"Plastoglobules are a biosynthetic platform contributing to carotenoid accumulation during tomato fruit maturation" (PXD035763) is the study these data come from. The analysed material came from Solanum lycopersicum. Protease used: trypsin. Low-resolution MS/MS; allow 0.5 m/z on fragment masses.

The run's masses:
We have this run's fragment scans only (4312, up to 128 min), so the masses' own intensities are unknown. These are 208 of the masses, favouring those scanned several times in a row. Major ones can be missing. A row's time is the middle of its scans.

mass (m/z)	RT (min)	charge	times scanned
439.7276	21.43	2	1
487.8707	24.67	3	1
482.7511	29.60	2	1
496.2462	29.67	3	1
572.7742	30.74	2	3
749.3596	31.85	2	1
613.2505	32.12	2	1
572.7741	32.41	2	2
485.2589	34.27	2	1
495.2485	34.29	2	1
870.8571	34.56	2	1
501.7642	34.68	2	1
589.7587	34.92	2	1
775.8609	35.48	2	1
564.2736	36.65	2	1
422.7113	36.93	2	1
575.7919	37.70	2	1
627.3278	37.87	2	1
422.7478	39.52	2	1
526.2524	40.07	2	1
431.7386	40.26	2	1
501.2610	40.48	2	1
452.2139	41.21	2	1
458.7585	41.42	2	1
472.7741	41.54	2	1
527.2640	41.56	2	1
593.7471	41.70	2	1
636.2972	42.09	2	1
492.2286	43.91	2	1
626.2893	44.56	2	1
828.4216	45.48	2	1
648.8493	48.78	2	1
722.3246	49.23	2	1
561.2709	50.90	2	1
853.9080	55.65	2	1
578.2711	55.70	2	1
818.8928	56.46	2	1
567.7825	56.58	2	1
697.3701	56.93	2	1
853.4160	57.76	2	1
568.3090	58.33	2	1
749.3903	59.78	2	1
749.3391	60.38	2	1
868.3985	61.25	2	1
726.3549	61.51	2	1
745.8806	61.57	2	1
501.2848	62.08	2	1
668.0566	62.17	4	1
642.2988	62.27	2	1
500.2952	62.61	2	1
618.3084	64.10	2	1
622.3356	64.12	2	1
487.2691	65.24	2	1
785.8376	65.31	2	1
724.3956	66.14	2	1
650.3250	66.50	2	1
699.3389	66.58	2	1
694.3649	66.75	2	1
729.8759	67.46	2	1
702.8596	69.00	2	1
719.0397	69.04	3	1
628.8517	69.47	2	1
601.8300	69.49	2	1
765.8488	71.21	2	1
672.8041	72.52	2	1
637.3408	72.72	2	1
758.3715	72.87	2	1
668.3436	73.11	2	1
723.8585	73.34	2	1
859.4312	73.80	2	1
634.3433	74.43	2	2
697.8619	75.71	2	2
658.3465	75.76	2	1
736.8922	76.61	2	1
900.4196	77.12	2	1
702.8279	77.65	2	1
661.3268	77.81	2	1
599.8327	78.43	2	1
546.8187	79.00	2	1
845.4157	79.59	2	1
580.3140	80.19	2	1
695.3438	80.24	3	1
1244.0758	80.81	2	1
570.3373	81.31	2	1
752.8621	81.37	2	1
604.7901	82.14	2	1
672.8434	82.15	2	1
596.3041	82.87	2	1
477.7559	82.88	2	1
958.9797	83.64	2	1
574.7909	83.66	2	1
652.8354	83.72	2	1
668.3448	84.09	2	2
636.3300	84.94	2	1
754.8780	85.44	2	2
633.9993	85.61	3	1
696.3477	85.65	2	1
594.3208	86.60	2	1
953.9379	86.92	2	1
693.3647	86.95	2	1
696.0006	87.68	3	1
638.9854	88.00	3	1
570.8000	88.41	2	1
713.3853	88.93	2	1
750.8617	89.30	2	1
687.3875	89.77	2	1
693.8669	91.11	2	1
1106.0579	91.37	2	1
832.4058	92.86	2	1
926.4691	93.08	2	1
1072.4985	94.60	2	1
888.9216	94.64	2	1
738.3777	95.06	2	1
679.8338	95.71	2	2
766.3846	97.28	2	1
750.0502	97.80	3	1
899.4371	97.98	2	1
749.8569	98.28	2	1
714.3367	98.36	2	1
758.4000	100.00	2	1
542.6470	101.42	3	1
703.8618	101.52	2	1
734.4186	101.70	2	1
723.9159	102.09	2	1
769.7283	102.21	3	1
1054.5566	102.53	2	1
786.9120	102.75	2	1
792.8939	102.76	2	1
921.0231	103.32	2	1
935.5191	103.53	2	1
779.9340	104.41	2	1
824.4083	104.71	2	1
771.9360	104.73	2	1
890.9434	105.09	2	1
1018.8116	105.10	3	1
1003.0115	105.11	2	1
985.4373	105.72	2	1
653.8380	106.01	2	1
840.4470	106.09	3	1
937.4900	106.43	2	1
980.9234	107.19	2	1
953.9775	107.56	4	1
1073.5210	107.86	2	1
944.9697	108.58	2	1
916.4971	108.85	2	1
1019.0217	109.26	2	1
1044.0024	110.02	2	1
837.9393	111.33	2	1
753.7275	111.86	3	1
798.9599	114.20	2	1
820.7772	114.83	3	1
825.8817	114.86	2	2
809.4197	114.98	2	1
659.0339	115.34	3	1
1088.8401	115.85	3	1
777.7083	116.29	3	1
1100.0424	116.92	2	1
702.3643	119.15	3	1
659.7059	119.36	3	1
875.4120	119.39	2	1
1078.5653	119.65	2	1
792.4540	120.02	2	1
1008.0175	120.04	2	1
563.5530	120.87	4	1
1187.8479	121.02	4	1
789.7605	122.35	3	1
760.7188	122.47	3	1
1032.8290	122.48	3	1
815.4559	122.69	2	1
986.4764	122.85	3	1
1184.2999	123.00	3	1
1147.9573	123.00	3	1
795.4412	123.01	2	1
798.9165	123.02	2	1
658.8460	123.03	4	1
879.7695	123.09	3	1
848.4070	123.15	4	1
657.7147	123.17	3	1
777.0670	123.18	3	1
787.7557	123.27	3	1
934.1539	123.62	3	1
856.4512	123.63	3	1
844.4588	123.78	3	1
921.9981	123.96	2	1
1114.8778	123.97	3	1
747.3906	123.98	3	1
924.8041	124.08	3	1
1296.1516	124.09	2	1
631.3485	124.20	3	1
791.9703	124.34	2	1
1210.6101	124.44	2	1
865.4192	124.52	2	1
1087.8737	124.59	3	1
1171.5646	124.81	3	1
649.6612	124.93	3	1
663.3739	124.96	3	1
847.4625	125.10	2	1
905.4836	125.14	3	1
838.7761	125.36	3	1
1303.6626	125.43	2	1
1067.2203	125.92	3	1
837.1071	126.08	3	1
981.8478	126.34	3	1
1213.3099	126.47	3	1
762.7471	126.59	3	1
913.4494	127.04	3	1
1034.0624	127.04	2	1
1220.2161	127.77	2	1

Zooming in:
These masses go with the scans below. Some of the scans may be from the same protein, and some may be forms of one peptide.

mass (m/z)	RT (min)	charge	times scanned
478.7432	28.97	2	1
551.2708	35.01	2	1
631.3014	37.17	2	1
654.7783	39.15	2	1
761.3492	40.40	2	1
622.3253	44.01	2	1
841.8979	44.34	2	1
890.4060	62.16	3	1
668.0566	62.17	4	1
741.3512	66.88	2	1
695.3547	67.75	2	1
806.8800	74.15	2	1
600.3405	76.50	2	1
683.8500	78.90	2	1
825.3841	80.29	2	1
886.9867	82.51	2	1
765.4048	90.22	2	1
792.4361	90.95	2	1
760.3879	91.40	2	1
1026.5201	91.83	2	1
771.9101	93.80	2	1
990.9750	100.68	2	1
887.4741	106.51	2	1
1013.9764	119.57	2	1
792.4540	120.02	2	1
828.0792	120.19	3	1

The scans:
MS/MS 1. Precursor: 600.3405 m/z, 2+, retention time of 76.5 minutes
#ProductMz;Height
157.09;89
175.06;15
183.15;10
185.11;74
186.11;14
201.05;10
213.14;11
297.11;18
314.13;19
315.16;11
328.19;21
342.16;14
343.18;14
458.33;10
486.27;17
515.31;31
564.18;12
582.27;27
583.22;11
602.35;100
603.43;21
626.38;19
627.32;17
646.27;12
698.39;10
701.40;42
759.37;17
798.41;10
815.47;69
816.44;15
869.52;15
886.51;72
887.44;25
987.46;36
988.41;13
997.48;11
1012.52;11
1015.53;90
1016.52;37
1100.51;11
Peptide call: VGGLGDVVTGLGR
Assignment confidence: very high
Protein: Starch synthase, chloroplastic/amyloplastic (B2ZGM9)
Fragment ions:
- b2, 157.09
- y1, 175.06
- y3-NH3, 328.19
- y7-H2O++, 342.16
- y5-NH3, 486.27
- y6, 602.35
- y6 iso1, 603.43
- y7, 701.40
- b9, 798.41
- y8, 816.44
- y12, 1100.51

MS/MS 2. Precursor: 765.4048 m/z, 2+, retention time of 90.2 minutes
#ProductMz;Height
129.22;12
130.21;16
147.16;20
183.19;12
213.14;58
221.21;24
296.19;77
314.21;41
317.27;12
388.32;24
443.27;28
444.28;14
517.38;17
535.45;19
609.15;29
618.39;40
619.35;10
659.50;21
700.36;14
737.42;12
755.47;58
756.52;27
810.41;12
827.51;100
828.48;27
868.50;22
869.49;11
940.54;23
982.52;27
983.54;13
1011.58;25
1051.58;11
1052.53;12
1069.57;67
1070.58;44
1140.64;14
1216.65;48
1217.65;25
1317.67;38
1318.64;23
Peptide call: [Acetyl]-AVTFSNLHTEAGLK
Assignment confidence: very high
Protein: Translation elongation factor EF1B beta/delta subunit guanine nucleotide exchange domain-containing protein (A0A3Q7JQE3)
Fragment ions:
- y1-H2O, 129.22
- y1, 147.16
- b2, 213.14
- b3-H2O, 296.19
- b3, 314.21
- y3, 317.27
- y4, 388.32
- b4-H2O, 443.27
- y5, 517.38
- y10++, 535.45
- y11++, 609.15
- y6, 618.39
- y6 iso1, 619.35
- y12++, 659.50
- y7-H2O, 737.42
- y7, 755.47
- y8, 868.50
- y8 iso1, 869.49
- y9, 982.52
- y9 iso1, 983.54
- y10-H2O, 1051.58
- y10-NH3, 1052.53
- y10, 1069.57
- y10 iso1, 1070.58
- y11, 1216.65
- y11 iso1, 1217.65
- y12, 1317.67
- y12 iso1, 1318.64

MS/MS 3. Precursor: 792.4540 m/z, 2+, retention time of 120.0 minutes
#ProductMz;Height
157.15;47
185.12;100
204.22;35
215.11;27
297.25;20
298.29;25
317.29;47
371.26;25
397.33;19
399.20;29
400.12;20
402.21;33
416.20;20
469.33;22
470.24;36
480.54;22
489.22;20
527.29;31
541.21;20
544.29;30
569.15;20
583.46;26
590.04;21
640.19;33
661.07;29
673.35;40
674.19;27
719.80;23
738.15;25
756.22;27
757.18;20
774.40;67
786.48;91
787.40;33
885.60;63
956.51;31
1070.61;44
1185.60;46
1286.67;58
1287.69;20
Peptide call: IALTDNAVIEQVLGK
Assignment confidence: very high
Protein: a variant or close relative of 4-coumarate--CoA ligase (A0A3Q7H4X3)
Fragment ions:
- a2, 157.15
- b2, 185.12
- y2, 204.22
- b3, 298.29
- y3, 317.29
- a4, 371.26
- b4, 399.20
- y4, 416.20
- y5-NH3 or y10-H2O++, 527.29
- y5, 544.29
- y6, 673.35
- y7, 786.48
- y7 iso1, 787.40
- y8, 885.60
- y9, 956.51
- y10, 1070.61
- y11, 1185.60
- y12, 1286.67
- y12 iso1, 1287.69

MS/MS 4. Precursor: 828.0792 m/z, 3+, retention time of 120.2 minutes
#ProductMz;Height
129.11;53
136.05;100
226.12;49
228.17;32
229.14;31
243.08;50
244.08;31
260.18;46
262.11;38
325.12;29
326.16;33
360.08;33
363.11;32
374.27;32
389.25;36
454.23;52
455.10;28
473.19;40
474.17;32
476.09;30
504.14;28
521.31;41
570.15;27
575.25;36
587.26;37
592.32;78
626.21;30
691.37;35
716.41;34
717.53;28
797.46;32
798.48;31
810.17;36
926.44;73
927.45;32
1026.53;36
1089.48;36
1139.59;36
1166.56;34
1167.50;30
Peptide call: LTEEPINEYVQSC[Carbamidomethyl]DIVAFNKI
Assignment confidence: very high
Protein: Translation elongation factor EF1B beta/delta subunit guanine nucleotide exchange domain-containing protein (A0A3Q7JQE3)
Fragment ions:
- imm Y, 136.05
- y2, 260.18
- b3-H2O, 326.16
- y3, 374.27
- b4, 473.19
- y4-NH3, 504.14
- y4, 521.31
- b5, 570.15
- y5, 592.32
- y6, 691.37
- b7, 797.46
- b8, 926.44
- b8 iso1, 927.45
- b9, 1089.48
- y10, 1166.56
- y10 iso1, 1167.50

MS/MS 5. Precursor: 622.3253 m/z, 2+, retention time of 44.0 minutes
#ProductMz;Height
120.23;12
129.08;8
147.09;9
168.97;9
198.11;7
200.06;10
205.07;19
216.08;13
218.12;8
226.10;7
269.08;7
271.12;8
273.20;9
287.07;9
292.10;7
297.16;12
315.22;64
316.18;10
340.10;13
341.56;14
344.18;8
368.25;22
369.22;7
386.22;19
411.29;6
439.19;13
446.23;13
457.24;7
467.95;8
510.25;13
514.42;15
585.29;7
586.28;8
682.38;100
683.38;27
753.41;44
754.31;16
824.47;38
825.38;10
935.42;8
Peptide call: FGSQAAPAGAAPAK
Assignment confidence: very high
Protein: Translation elongation factor EF1B beta/delta subunit guanine nucleotide exchange domain-containing protein (A0A3Q7JQE3)
Fragment ions:
- y1-H2O, 129.08
- y1, 147.09
- y2-H2O, 200.06
- b2, 205.07
- y2, 218.12
- b3, 292.10
- y3-H2O, 297.16
- y3, 315.22
- y4-H2O, 368.25
- y4, 386.22
- y5-H2O, 439.19
- y5, 457.24
- y6, 514.42
- y7, 585.29
- y8, 682.38
- y8 iso1, 683.38
- y9, 753.41
- y9 iso1, 754.31
- y10, 824.47
- y10 iso1, 825.38
- y11-NH3, 935.42

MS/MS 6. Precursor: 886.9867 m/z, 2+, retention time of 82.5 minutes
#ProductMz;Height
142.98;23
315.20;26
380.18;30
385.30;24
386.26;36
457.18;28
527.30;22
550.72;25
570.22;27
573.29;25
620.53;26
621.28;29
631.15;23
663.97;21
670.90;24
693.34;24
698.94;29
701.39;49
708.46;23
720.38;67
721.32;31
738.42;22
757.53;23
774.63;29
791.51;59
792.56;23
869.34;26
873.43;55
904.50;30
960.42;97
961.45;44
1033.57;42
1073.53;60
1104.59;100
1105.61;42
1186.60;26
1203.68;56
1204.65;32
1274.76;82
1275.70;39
Peptide call: AAQDIAVAELAPTHPIR
Assignment confidence: very high
Protein: 14-3-3 protein 1 (TFT1, P93206)
Fragment ions:
- b2, 142.98
- y3, 385.30
- b4, 386.26
- b6, 570.22
- y6, 720.38
- y6 iso1, 721.32
- y7, 791.51
- y7 iso1, 792.56
- b9, 869.34
- y8, 904.50
- y9, 1033.57
- y10, 1104.59
- y10 iso1, 1105.61
- y11-NH3, 1186.60
- y11, 1203.68
- y11 iso1, 1204.65
- y12, 1274.76
- y12 iso1, 1275.70

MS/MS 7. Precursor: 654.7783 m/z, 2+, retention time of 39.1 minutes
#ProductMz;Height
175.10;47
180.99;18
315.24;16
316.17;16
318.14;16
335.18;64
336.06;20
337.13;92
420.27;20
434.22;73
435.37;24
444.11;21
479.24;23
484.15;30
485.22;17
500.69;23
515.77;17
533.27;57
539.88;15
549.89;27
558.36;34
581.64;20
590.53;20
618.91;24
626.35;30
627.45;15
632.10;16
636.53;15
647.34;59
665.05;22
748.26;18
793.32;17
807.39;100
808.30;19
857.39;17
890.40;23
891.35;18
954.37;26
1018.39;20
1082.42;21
Peptide call: EPQM[Oxidation]C[Carbamidomethyl]NVVC[Carbamidomethyl]R
Assignment confidence: very high
Protein: Transmembrane 9 superfamily member (A0A3Q7H3G4)
Fragment ions:
- y1, 175.10
- y2-NH3, 318.14
- y2, 335.18
- b3-H2O, 337.13
- y3, 434.22
- y3 iso1, 435.37
- b4-H2O, 484.15
- y4, 533.27
- y9++, 590.53
- y5, 647.34
- a6, 748.26
- y6, 807.39
- y6 iso1, 808.30
- b7-H2O, 857.39
- y7, 954.37
- y8, 1082.42

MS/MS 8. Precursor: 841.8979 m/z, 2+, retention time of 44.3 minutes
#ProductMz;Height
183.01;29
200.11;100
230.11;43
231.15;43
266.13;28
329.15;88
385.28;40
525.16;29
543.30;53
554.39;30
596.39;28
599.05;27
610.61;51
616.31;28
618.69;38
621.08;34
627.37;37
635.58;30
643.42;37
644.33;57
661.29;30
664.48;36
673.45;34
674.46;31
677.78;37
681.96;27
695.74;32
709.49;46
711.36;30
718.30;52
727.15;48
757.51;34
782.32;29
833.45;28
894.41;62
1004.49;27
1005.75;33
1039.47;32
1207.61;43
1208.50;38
Peptide call: AQEFGQQHITGTHQT
Assignment confidence: very high
Protein: Oleosin (LOC101250895, A0A3Q7GQ09)
Fragment ions:
- b2-NH3, 183.01
- b2, 200.11
- b3, 329.15
- y3, 385.28
- y5, 543.30
- y6, 644.33
- b6, 661.29
- y12++, 677.78
- y7, 757.51
- b14++, 782.32
- y8, 894.41
- y9-H2O, 1004.49
- b9, 1039.47
- y11, 1207.61
- y11 iso1, 1208.50

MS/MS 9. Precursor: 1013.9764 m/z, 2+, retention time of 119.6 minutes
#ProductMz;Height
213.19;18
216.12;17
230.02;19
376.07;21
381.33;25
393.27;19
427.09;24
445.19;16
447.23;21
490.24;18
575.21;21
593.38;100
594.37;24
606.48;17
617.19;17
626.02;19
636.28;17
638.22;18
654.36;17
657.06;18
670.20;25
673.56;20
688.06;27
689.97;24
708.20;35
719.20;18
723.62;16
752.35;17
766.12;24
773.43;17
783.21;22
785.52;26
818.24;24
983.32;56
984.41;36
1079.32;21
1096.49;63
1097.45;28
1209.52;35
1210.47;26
Peptide call: AGSLFDNILIC[Carbamidomethyl]DDPDYAK
Assignment confidence: high
Protein: Calreticulin (A0AA51NG35)
Fragment ions:
- b3, 216.12
- y3, 381.33
- y5-H2O, 575.21
- y5, 593.38
- y5 iso1, 594.37
- y6, 708.20
- b8, 818.24
- y8, 983.32
- y8 iso1, 984.41
- y9-NH3, 1079.32
- y9, 1096.49
- y9 iso1, 1097.45
- y10, 1209.52
- y10 iso1, 1210.47

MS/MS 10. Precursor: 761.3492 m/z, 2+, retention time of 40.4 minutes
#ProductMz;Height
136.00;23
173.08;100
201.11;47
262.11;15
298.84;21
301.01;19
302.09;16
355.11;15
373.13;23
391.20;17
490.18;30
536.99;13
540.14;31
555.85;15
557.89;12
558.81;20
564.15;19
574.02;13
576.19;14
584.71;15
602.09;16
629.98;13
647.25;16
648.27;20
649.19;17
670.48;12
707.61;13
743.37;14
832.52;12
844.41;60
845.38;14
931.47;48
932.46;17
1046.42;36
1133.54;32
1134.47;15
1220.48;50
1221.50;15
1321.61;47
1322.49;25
Peptide call: TVTSSDSPQEVEDK
Assignment confidence: very high
Protein: Transmembrane 9 superfamily member (A0A3Q7H3G4)
Fragment ions:
- a2, 173.08
- b2, 201.11
- y2, 262.11
- y3-H2O, 373.13
- y3, 391.20
- y4, 490.18
- y7, 844.41
- y7 iso1, 845.38
- y8, 931.47
- y8 iso1, 932.46
- y9, 1046.42
- y10, 1133.54
- y10 iso1, 1134.47
- y11, 1220.48
- y11 iso1, 1221.50
- y12, 1321.61
- y12 iso1, 1322.49

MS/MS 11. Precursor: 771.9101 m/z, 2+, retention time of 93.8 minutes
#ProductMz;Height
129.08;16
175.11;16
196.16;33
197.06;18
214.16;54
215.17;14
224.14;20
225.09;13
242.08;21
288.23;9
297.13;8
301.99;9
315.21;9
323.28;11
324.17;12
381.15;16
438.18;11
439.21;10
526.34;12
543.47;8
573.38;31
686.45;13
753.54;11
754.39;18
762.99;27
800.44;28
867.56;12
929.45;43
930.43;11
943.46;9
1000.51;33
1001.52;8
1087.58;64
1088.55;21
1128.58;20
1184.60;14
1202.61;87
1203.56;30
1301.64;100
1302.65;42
Peptide call: QIVDSAENLGEVLR
Assignment confidence: very high
Protein: Transmembrane 9 superfamily member (A0A3Q7H3G4)
Fragment ions:
- y1, 175.11
- a2, 214.16
- b2-H2O, 224.14
- b2, 242.08
- y2, 288.23
- b3-H2O, 323.28
- b3-NH3, 324.17
- b4-H2O, 438.18
- b5-NH3, 526.34
- y5, 573.38
- y6, 686.45
- precursor-H2O++, 762.99
- y7, 800.44
- y8, 929.45
- y8 iso1, 930.43
- y9, 1000.51
- y9 iso1, 1001.52
- y10, 1087.58
- y10 iso1, 1088.55
- a11, 1128.58
- y11-H2O, 1184.60
- y11, 1202.61
- y11 iso1, 1203.56
- y12, 1301.64
- y12 iso1, 1302.65

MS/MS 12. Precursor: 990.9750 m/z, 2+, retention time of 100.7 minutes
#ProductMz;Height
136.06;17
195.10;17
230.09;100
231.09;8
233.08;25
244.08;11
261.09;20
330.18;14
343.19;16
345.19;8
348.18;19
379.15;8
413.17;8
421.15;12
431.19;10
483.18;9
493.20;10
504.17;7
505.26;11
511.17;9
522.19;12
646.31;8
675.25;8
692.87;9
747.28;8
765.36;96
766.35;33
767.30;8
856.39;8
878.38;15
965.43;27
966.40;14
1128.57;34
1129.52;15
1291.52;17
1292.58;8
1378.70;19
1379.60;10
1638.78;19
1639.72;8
Peptide call: TQLPYSYYSLPYC[Carbamidomethyl]TPK
Assignment confidence: very high
Protein: Transmembrane 9 superfamily member (A0A3Q7H3G4)
Fragment ions:
- imm Y, 136.06
- b2, 230.09
- y2, 244.08
- b3, 343.19
- y3, 345.19
- y8++, 483.18
- y4, 505.26
- y10++, 646.31
- y6-H2O, 747.28
- y6, 765.36
- y6 iso1, 766.35
- y7, 878.38
- y8, 965.43
- y8 iso1, 966.40
- y9, 1128.57
- y9 iso1, 1129.52
- y10, 1291.52
- y10 iso1, 1292.58
- y11, 1378.70
- y11 iso1, 1379.60
- y13, 1638.78
- y13 iso1, 1639.72

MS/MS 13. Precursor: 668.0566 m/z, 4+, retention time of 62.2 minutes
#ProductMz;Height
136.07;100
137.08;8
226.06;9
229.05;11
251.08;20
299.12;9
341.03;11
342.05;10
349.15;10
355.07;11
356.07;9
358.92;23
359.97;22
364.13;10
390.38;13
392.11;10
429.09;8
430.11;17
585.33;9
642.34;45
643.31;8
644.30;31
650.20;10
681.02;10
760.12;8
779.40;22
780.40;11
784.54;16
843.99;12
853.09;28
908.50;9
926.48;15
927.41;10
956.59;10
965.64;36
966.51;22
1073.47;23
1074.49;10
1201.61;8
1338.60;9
Peptide call: [Acetyl]-ADYYGQPQHTQHQFFHGGQQPR
Assignment confidence: very high
Protein: Oleosin (LOC101250895, A0A3Q7GQ09)
Fragment ions:
- imm Y, 136.07
- b2, 229.05
- a3, 364.13
- y7++, 390.38
- b3, 392.11
- y5, 585.33
- y6, 642.34
- y6 iso1, 643.31
- y16+++, 644.30
- y19+++, 760.12
- y7, 779.40
- y7 iso1, 780.40
- y13++, 784.54
- y14-H2O++, 843.99
- y14++, 853.09
- y8, 926.48
- y8 iso1, 927.41
- y16-H2O++, 956.59
- y16++, 965.64
- y9, 1073.47
- y10, 1201.61
- y11, 1338.60

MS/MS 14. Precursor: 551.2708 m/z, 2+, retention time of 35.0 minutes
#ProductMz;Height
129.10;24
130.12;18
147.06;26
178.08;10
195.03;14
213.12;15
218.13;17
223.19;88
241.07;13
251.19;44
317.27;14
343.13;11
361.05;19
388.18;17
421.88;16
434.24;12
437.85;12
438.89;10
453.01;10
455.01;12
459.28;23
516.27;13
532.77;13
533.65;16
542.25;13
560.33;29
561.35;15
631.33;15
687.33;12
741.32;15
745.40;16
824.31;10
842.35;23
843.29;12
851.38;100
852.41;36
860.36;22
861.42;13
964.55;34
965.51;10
Peptide call: HIGGC[Carbamidomethyl]TDTIK
Assignment confidence: very high
Protein: Glutaredoxin domain-containing protein (LOC101265835, A0A3Q7H1V8)
Fragment ions:
- y1-H2O, 129.10
- y1, 147.06
- a2, 223.19
- b2, 251.19
- b8++, 421.88
- y4-NH3, 459.28
- precursor-H2O++, 542.25
- y5-NH3, 560.33
- b7, 741.32
- b8-H2O, 824.31
- b8, 842.35
- b8 iso1, 843.29
- y8, 851.38
- y8 iso1, 852.41
- y9, 964.55
- y9 iso1, 965.51

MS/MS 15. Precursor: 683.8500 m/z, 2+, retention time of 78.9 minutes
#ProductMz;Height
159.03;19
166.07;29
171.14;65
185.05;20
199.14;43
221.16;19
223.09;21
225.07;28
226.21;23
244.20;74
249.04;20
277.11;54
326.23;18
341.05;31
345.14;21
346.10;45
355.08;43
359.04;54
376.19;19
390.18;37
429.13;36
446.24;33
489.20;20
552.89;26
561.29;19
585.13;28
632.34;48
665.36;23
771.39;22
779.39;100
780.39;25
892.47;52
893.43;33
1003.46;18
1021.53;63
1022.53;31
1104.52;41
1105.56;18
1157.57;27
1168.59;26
Peptide call: VVM[Oxidation]ELFADTTPK
Assignment confidence: very high
Protein: Peptidyl-prolyl cis-trans isomerase (CYP, P21568)
Fragment ions:
- a2, 171.14
- b2, 199.14
- y2, 244.20
- y3, 345.14
- b3, 346.10
- y7++, 390.18
- y4, 446.24
- y5, 561.29
- y10++, 585.13
- y6, 632.34
- y7, 779.39
- y7 iso1, 780.39
- y8, 892.47
- y8 iso1, 893.43
- y9-H2O, 1003.46
- y9, 1021.53
- y10, 1168.59

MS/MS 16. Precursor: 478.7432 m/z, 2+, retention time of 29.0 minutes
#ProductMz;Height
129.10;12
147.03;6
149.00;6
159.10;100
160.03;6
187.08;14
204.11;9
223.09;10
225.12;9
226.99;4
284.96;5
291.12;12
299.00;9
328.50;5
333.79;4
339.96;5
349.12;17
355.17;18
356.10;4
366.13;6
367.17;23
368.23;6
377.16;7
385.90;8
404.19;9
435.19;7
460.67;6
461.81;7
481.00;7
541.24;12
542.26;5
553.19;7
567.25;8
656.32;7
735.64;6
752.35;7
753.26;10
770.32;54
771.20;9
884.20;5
Peptide call: SVNDHLSGK
Assignment confidence: very high
Protein: Translation elongation factor EF1B beta/delta subunit guanine nucleotide exchange domain-containing protein (A0A3Q7JQE3)
Fragment ions:
- y1-H2O, 129.10
- y1, 147.03
- a2, 159.10
- b2, 187.08
- y2, 204.11
- y3, 291.12
- y7++, 385.90
- y4, 404.19
- y8++, 435.19
- y5, 541.24
- y5 iso1, 542.26
- b5, 553.19
- y6, 656.32
- y7-H2O, 752.35
- b7, 753.26
- y7, 770.32
- y7 iso1, 771.20

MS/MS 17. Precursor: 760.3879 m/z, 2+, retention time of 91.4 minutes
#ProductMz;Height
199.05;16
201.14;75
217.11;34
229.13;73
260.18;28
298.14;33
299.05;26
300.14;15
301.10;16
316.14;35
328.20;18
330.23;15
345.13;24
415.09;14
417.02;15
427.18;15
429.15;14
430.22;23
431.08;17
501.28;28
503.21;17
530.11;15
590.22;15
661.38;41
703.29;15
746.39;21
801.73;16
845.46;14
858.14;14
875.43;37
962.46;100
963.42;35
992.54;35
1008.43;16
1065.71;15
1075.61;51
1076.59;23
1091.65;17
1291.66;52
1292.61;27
Peptide call: VESELSDVC[Carbamidomethyl]AGILK
Assignment confidence: very high
Protein: 14-3-3 protein 1 (TFT1, P93206)
Fragment ions:
- a2, 201.14
- b2, 229.13
- y2, 260.18
- b3-H2O, 298.14
- b3, 316.14
- b4-H2O, 427.18
- y4, 430.22
- y5, 501.28
- y6, 661.38
- y8, 875.43
- y9, 962.46
- y9 iso1, 963.42
- y10, 1075.61
- y10 iso1, 1076.59
- y12, 1291.66
- y12 iso1, 1292.61

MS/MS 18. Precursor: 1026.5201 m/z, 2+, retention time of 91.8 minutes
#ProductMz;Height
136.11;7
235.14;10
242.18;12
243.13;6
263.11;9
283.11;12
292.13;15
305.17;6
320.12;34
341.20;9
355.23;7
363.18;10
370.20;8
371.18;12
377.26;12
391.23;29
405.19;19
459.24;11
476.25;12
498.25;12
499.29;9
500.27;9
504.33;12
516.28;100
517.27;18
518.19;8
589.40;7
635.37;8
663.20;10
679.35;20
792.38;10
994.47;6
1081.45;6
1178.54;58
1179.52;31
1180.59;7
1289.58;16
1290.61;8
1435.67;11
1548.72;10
Peptide call: VYGAILEQPSSDLYPNASK
Assignment confidence: very high
Protein: Translation elongation factor EF1B beta/delta subunit guanine nucleotide exchange domain-containing protein (A0A3Q7JQE3)
Fragment ions:
- imm Y, 136.11
- a2, 235.14
- b2, 263.11
- a3, 292.13
- y3, 305.17
- b3, 320.12
- a4, 363.18
- b4, 391.23
- a5, 476.25
- y5-H2O or y9++, 498.25
- b5, 504.33
- y5, 516.28
- y5 iso1, 517.27
- a6, 589.40
- y6, 679.35
- y7, 792.38
- y9, 994.47
- y10, 1081.45
- y11, 1178.54
- y11 iso1, 1179.52
- y12-NH3, 1289.58
- y12-NH3 iso1, 1290.61
- y13, 1435.67
- y14, 1548.72

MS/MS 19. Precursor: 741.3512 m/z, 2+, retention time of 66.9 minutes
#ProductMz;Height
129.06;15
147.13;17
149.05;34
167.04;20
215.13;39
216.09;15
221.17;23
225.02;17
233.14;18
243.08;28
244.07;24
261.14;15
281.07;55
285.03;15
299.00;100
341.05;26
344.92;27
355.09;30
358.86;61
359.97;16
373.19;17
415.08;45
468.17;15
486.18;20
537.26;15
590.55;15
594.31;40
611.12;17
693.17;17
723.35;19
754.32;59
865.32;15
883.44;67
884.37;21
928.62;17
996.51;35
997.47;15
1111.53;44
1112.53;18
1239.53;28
Peptide call: LEQDIEC[Carbamidomethyl]GGGYIK
Assignment confidence: very high
Protein: Calreticulin (A0AA51NG35)
Fragment ions:
- y1-H2O, 129.06
- y1, 147.13
- a2, 215.13
- b2-H2O, 225.02
- b2, 243.08
- b4-H2O, 468.17
- b4, 486.18
- y5, 537.26
- y6, 594.31
- y7, 754.32
- y8-H2O, 865.32
- y8, 883.44
- y8 iso1, 884.37
- y9, 996.51
- y9 iso1, 997.47
- y10, 1111.53
- y10 iso1, 1112.53
- y11, 1239.53

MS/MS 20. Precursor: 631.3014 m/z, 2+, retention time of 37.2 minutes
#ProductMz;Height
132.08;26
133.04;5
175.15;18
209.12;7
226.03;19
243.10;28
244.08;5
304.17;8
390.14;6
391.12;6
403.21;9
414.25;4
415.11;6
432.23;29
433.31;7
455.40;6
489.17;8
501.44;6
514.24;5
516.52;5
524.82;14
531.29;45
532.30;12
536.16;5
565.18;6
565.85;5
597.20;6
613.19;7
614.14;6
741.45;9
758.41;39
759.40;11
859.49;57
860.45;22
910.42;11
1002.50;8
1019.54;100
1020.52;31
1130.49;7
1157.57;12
Peptide call: not identified

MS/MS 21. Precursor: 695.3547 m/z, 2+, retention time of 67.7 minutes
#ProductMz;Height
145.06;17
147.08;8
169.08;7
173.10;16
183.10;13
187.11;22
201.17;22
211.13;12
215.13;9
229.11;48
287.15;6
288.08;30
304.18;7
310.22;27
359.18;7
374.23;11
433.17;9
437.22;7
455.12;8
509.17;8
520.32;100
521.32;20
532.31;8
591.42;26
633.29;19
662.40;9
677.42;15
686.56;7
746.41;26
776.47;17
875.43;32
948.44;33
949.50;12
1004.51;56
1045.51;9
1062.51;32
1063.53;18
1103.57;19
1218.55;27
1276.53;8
Peptide call: IDVNGDNAAPLYK
Assignment confidence: very high
Protein: Glutathione peroxidase (Q7XZS6)
Fragment ions:
- y1, 147.08
- a2, 201.17
- b2-H2O, 211.13
- b2, 229.11
- y2 or b3-H2O, 310.22
- y8-H2O++, 437.22
- y4, 520.32
- y4 iso1, 521.32
- y5, 591.42
- y6, 662.40
- precursor-H2O++, 686.56
- y7, 776.47
- y9, 948.44
- y9 iso1, 949.50
- y10-NH3, 1045.51
- y10, 1062.51
- y12, 1276.53

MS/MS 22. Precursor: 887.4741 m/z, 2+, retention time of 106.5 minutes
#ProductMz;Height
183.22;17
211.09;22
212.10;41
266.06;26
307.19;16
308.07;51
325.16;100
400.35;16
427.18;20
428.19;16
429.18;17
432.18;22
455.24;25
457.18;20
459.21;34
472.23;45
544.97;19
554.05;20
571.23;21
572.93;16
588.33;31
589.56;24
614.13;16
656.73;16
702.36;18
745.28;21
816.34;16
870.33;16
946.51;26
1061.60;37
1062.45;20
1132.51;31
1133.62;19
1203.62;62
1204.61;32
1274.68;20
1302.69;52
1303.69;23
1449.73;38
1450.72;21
Peptide call: NPIFVAADSSAIEALQK
Assignment confidence: very high
Protein: CBS domain-containing protein (A0A3Q7J7U0)
Fragment ions:
- b2, 212.10
- b3-H2O, 307.19
- b3-NH3, 308.07
- b3, 325.16
- b4-NH3, 455.24
- y4, 459.21
- b4, 472.23
- b5, 571.23
- y5, 588.33
- y9, 946.51
- y10, 1061.60
- y10 iso1, 1062.45
- y11, 1132.51
- y11 iso1, 1133.62
- y12, 1203.62
- y12 iso1, 1204.61
- y13, 1302.69
- y13 iso1, 1303.69
- y14, 1449.73
- y14 iso1, 1450.72

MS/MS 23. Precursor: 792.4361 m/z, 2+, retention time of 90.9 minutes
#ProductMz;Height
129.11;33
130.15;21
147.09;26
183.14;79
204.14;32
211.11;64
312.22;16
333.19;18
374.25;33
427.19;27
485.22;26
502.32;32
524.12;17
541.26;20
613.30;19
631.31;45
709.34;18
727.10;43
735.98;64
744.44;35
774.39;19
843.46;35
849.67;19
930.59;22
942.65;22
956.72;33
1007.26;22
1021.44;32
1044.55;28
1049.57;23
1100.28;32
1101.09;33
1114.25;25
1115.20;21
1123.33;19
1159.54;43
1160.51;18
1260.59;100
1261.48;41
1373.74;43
Peptide call: IPLTDNSVIEQGLGK
Assignment confidence: very high
Protein: a variant or close relative of 4-coumarate--CoA ligase (A0A3Q7H4X3)
Fragment ions:
- y1-H2O, 129.11
- y1, 147.09
- a2, 183.14
- y2, 204.14
- b2, 211.11
- y4, 374.25
- y5-NH3, 485.22
- y5, 502.32
- y6-H2O, 613.30
- y6, 631.31
- y14++, 735.98
- y7, 744.44
- y8, 843.46
- y9, 930.59
- y10, 1044.55
- y11, 1159.54
- y11 iso1, 1160.51
- y12, 1260.59
- y12 iso1, 1261.48
- y13, 1373.74

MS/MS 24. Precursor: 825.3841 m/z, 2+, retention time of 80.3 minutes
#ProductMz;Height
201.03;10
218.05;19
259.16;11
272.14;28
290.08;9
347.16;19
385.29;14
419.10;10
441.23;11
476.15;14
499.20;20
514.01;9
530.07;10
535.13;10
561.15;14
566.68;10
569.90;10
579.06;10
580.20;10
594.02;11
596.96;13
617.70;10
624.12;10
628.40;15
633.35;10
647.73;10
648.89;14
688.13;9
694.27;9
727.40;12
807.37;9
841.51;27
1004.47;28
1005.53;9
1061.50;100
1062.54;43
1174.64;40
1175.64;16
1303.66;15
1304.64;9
Peptide call: GC[Carbamidomethyl]EELGYNVENIPR
Assignment confidence: very high
Protein: Long-chain-alcohol oxidase (LOC101250714, A0A3Q7IDN1)
Fragment ions:
- b2-NH3, 201.03
- b2, 218.05
- y2, 272.14
- b3, 347.16
- y3, 385.29
- b4, 476.15
- y4, 499.20
- a5, 561.15
- y5, 628.40
- y6, 727.40
- y7, 841.51
- y8, 1004.47
- y8 iso1, 1005.53
- y9, 1061.50
- y9 iso1, 1062.54
- y10, 1174.64
- y10 iso1, 1175.64
- y11, 1303.66
- y11 iso1, 1304.64

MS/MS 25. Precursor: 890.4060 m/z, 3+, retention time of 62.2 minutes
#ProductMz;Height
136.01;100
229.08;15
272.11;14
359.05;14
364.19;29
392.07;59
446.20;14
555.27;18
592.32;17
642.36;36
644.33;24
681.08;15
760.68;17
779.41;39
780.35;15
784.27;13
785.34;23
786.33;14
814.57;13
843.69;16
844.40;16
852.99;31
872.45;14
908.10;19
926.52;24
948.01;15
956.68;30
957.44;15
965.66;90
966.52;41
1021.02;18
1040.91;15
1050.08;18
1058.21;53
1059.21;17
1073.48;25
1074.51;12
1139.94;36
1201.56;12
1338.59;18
Same neutral mass as scan 13, at another charge and at about the same time. Recurring here: scan 13's y7, y8, y9, y10, y11, y13++, y16++ and y16+++.
Peptide call: [Acetyl]-ADYYGQPQHTQHQFFHGGQQPR
Assignment confidence: very high
Protein: Oleosin (LOC101250895, A0A3Q7GQ09)
Fragment ions:
- imm Y, 136.01
- b2, 229.08
- y2, 272.11
- a3, 364.19
- b3, 392.07
- b4, 555.27
- y6, 642.36
- y16+++, 644.33
- y7, 779.41
- y7 iso1, 780.35
- y13++, 784.27
- y20+++, 814.57
- y14++ or y21+++, 852.99
- b14++, 872.45
- y15-H2O++, 908.10
- y8, 926.52
- y16-H2O++, 956.68
- y16++, 965.66
- y18++, 1058.21
- y9, 1073.48
- y9 iso1, 1074.51
- y19++, 1139.94
- y10, 1201.56
- y11, 1338.59

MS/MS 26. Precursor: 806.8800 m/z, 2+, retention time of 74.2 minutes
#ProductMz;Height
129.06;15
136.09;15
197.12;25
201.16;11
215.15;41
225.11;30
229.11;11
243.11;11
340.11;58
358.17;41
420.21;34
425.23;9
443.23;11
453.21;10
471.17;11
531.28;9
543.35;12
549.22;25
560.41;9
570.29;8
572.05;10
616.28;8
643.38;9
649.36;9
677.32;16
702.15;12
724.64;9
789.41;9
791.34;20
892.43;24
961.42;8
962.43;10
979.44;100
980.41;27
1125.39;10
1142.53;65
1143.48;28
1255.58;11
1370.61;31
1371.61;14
Peptide call: EIDLYSTNQEC[Carbamidomethyl]IK
Assignment confidence: very high
Protein: Uncharacterized protein (LOC101257258, A0A3Q7G391)
Fragment ions:
- y1-H2O, 129.06
- imm Y, 136.09
- a2, 215.15
- b2-H2O, 225.11
- b2, 243.11
- b3-H2O, 340.11
- b3, 358.17
- y3, 420.21
- a4, 443.23
- b4-H2O, 453.21
- b4, 471.17
- y4-H2O, 531.28
- y4, 549.22
- y9++, 572.05
- b5-H2O, 616.28
- y5, 677.32
- y6, 791.34
- y7, 892.43
- y8-H2O, 961.42
- y8-NH3, 962.43
- y8, 979.44
- y8 iso1, 980.41
- y9-NH3, 1125.39
- y9, 1142.53
- y9 iso1, 1143.48
- y10, 1255.58
- y11, 1370.61
- y11 iso1, 1371.61

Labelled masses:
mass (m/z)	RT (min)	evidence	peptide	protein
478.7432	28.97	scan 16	SVNDHLSGK	Translation elongation factor EF1B beta/delta subunit guanine nucleotide exchange domain-containing protein (A0A3Q7JQE3)
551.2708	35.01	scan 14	HIGGC[Carbamidomethyl]TDTIK	Glutaredoxin domain-containing protein (A0A3Q7H1V8)
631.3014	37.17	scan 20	unknown	-
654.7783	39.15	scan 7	EPQM[Oxidation]C[Carbamidomethyl]NVVC[Carbamidomethyl]R	Transmembrane 9 superfamily member (A0A3Q7H3G4)
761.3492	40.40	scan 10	TVTSSDSPQEVEDK	Transmembrane 9 superfamily member (A0A3Q7H3G4)
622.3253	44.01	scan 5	FGSQAAPAGAAPAK	Translation elongation factor EF1B beta/delta subunit guanine nucleotide exchange domain-containing protein (A0A3Q7JQE3)
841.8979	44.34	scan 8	AQEFGQQHITGTHQT	Oleosin (A0A3Q7GQ09)
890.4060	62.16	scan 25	[Acetyl]-ADYYGQPQHTQHQFFHGGQQPR	Oleosin (A0A3Q7GQ09)
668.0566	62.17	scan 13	[Acetyl]-ADYYGQPQHTQHQFFHGGQQPR	Oleosin (A0A3Q7GQ09)
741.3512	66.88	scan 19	LEQDIEC[Carbamidomethyl]GGGYIK	Calreticulin (A0AA51NG35)
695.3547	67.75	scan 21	IDVNGDNAAPLYK	Glutathione peroxidase (Q7XZS6)
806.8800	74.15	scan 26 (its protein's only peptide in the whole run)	EIDLYSTNQEC[Carbamidomethyl]IK	Uncharacterized protein (A0A3Q7G391) (rests on one peptide)
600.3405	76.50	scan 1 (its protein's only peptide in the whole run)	VGGLGDVVTGLGR	Starch synthase, chloroplastic/amyloplastic (B2ZGM9) (rests on one peptide)
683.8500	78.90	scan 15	VVM[Oxidation]ELFADTTPK	CYP
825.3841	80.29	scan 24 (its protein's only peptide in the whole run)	GC[Carbamidomethyl]EELGYNVENIPR	Long-chain-alcohol oxidase (A0A3Q7IDN1) (rests on one peptide)
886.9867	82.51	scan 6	AAQDIAVAELAPTHPIR	TFT1
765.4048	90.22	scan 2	[Acetyl]-AVTFSNLHTEAGLK	Translation elongation factor EF1B beta/delta subunit guanine nucleotide exchange domain-containing protein (A0A3Q7JQE3)
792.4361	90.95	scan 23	IPLTDNSVIEQGLGK	a variant or close relative of 4-coumarate--CoA ligase (A0A3Q7H4X3)
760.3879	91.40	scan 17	VESELSDVC[Carbamidomethyl]AGILK	TFT1
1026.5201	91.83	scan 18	VYGAILEQPSSDLYPNASK	Translation elongation factor EF1B beta/delta subunit guanine nucleotide exchange domain-containing protein (A0A3Q7JQE3)
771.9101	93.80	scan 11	QIVDSAENLGEVLR	Transmembrane 9 superfamily member (A0A3Q7H3G4)
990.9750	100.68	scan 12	TQLPYSYYSLPYC[Carbamidomethyl]TPK	Transmembrane 9 superfamily member (A0A3Q7H3G4)
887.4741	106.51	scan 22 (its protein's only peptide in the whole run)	NPIFVAADSSAIEALQK	CBS domain-containing protein (A0A3Q7J7U0) (rests on one peptide)
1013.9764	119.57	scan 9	AGSLFDNILIC[Carbamidomethyl]DDPDYAK	Calreticulin (A0AA51NG35)
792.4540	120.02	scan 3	IALTDNAVIEQVLGK	a variant or close relative of 4-coumarate--CoA ligase (A0A3Q7H4X3)
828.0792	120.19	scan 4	LTEEPINEYVQSC[Carbamidomethyl]DIVAFNKI	Translation elongation factor EF1B beta/delta subunit guanine nucleotide exchange domain-containing protein (A0A3Q7JQE3)

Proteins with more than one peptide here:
- Scans 2, 4, 5, 16 and 18: 5 peptides of Translation elongation factor EF1B beta/delta subunit guanine nucleotide exchange domain-containing protein (A0A3Q7JQE3). These scans cover residues 2-24, 39-57, 79-92 and 207-227 of its 227 residues.
- Scans 3 and 23: 2 peptides of 4-coumarate--CoA ligase (A0A3Q7H4X3) or of its close relatives.
- Scans 6 and 17: 2 peptides of 14-3-3 protein 1 (TFT1, P93206). These scans cover residues 96-109 and 161-177 of its 249 residues.
- Scans 7, 10, 11 and 12: 4 peptides of Transmembrane 9 superfamily member (A0A3Q7H3G4). These scans cover residues 57-86, 120-129 and 250-263 of its 660 residues.
- Scans 8, 13 and 25: 2 peptides of Oleosin (LOC101250895, A0A3Q7GQ09). These scans cover residues 2-23 and 133-147 of its 147 residues.
- Scans 9 and 19: 2 peptides of Calreticulin (A0AA51NG35). These scans cover residues 116-128 and 341-358 of its 433 residues.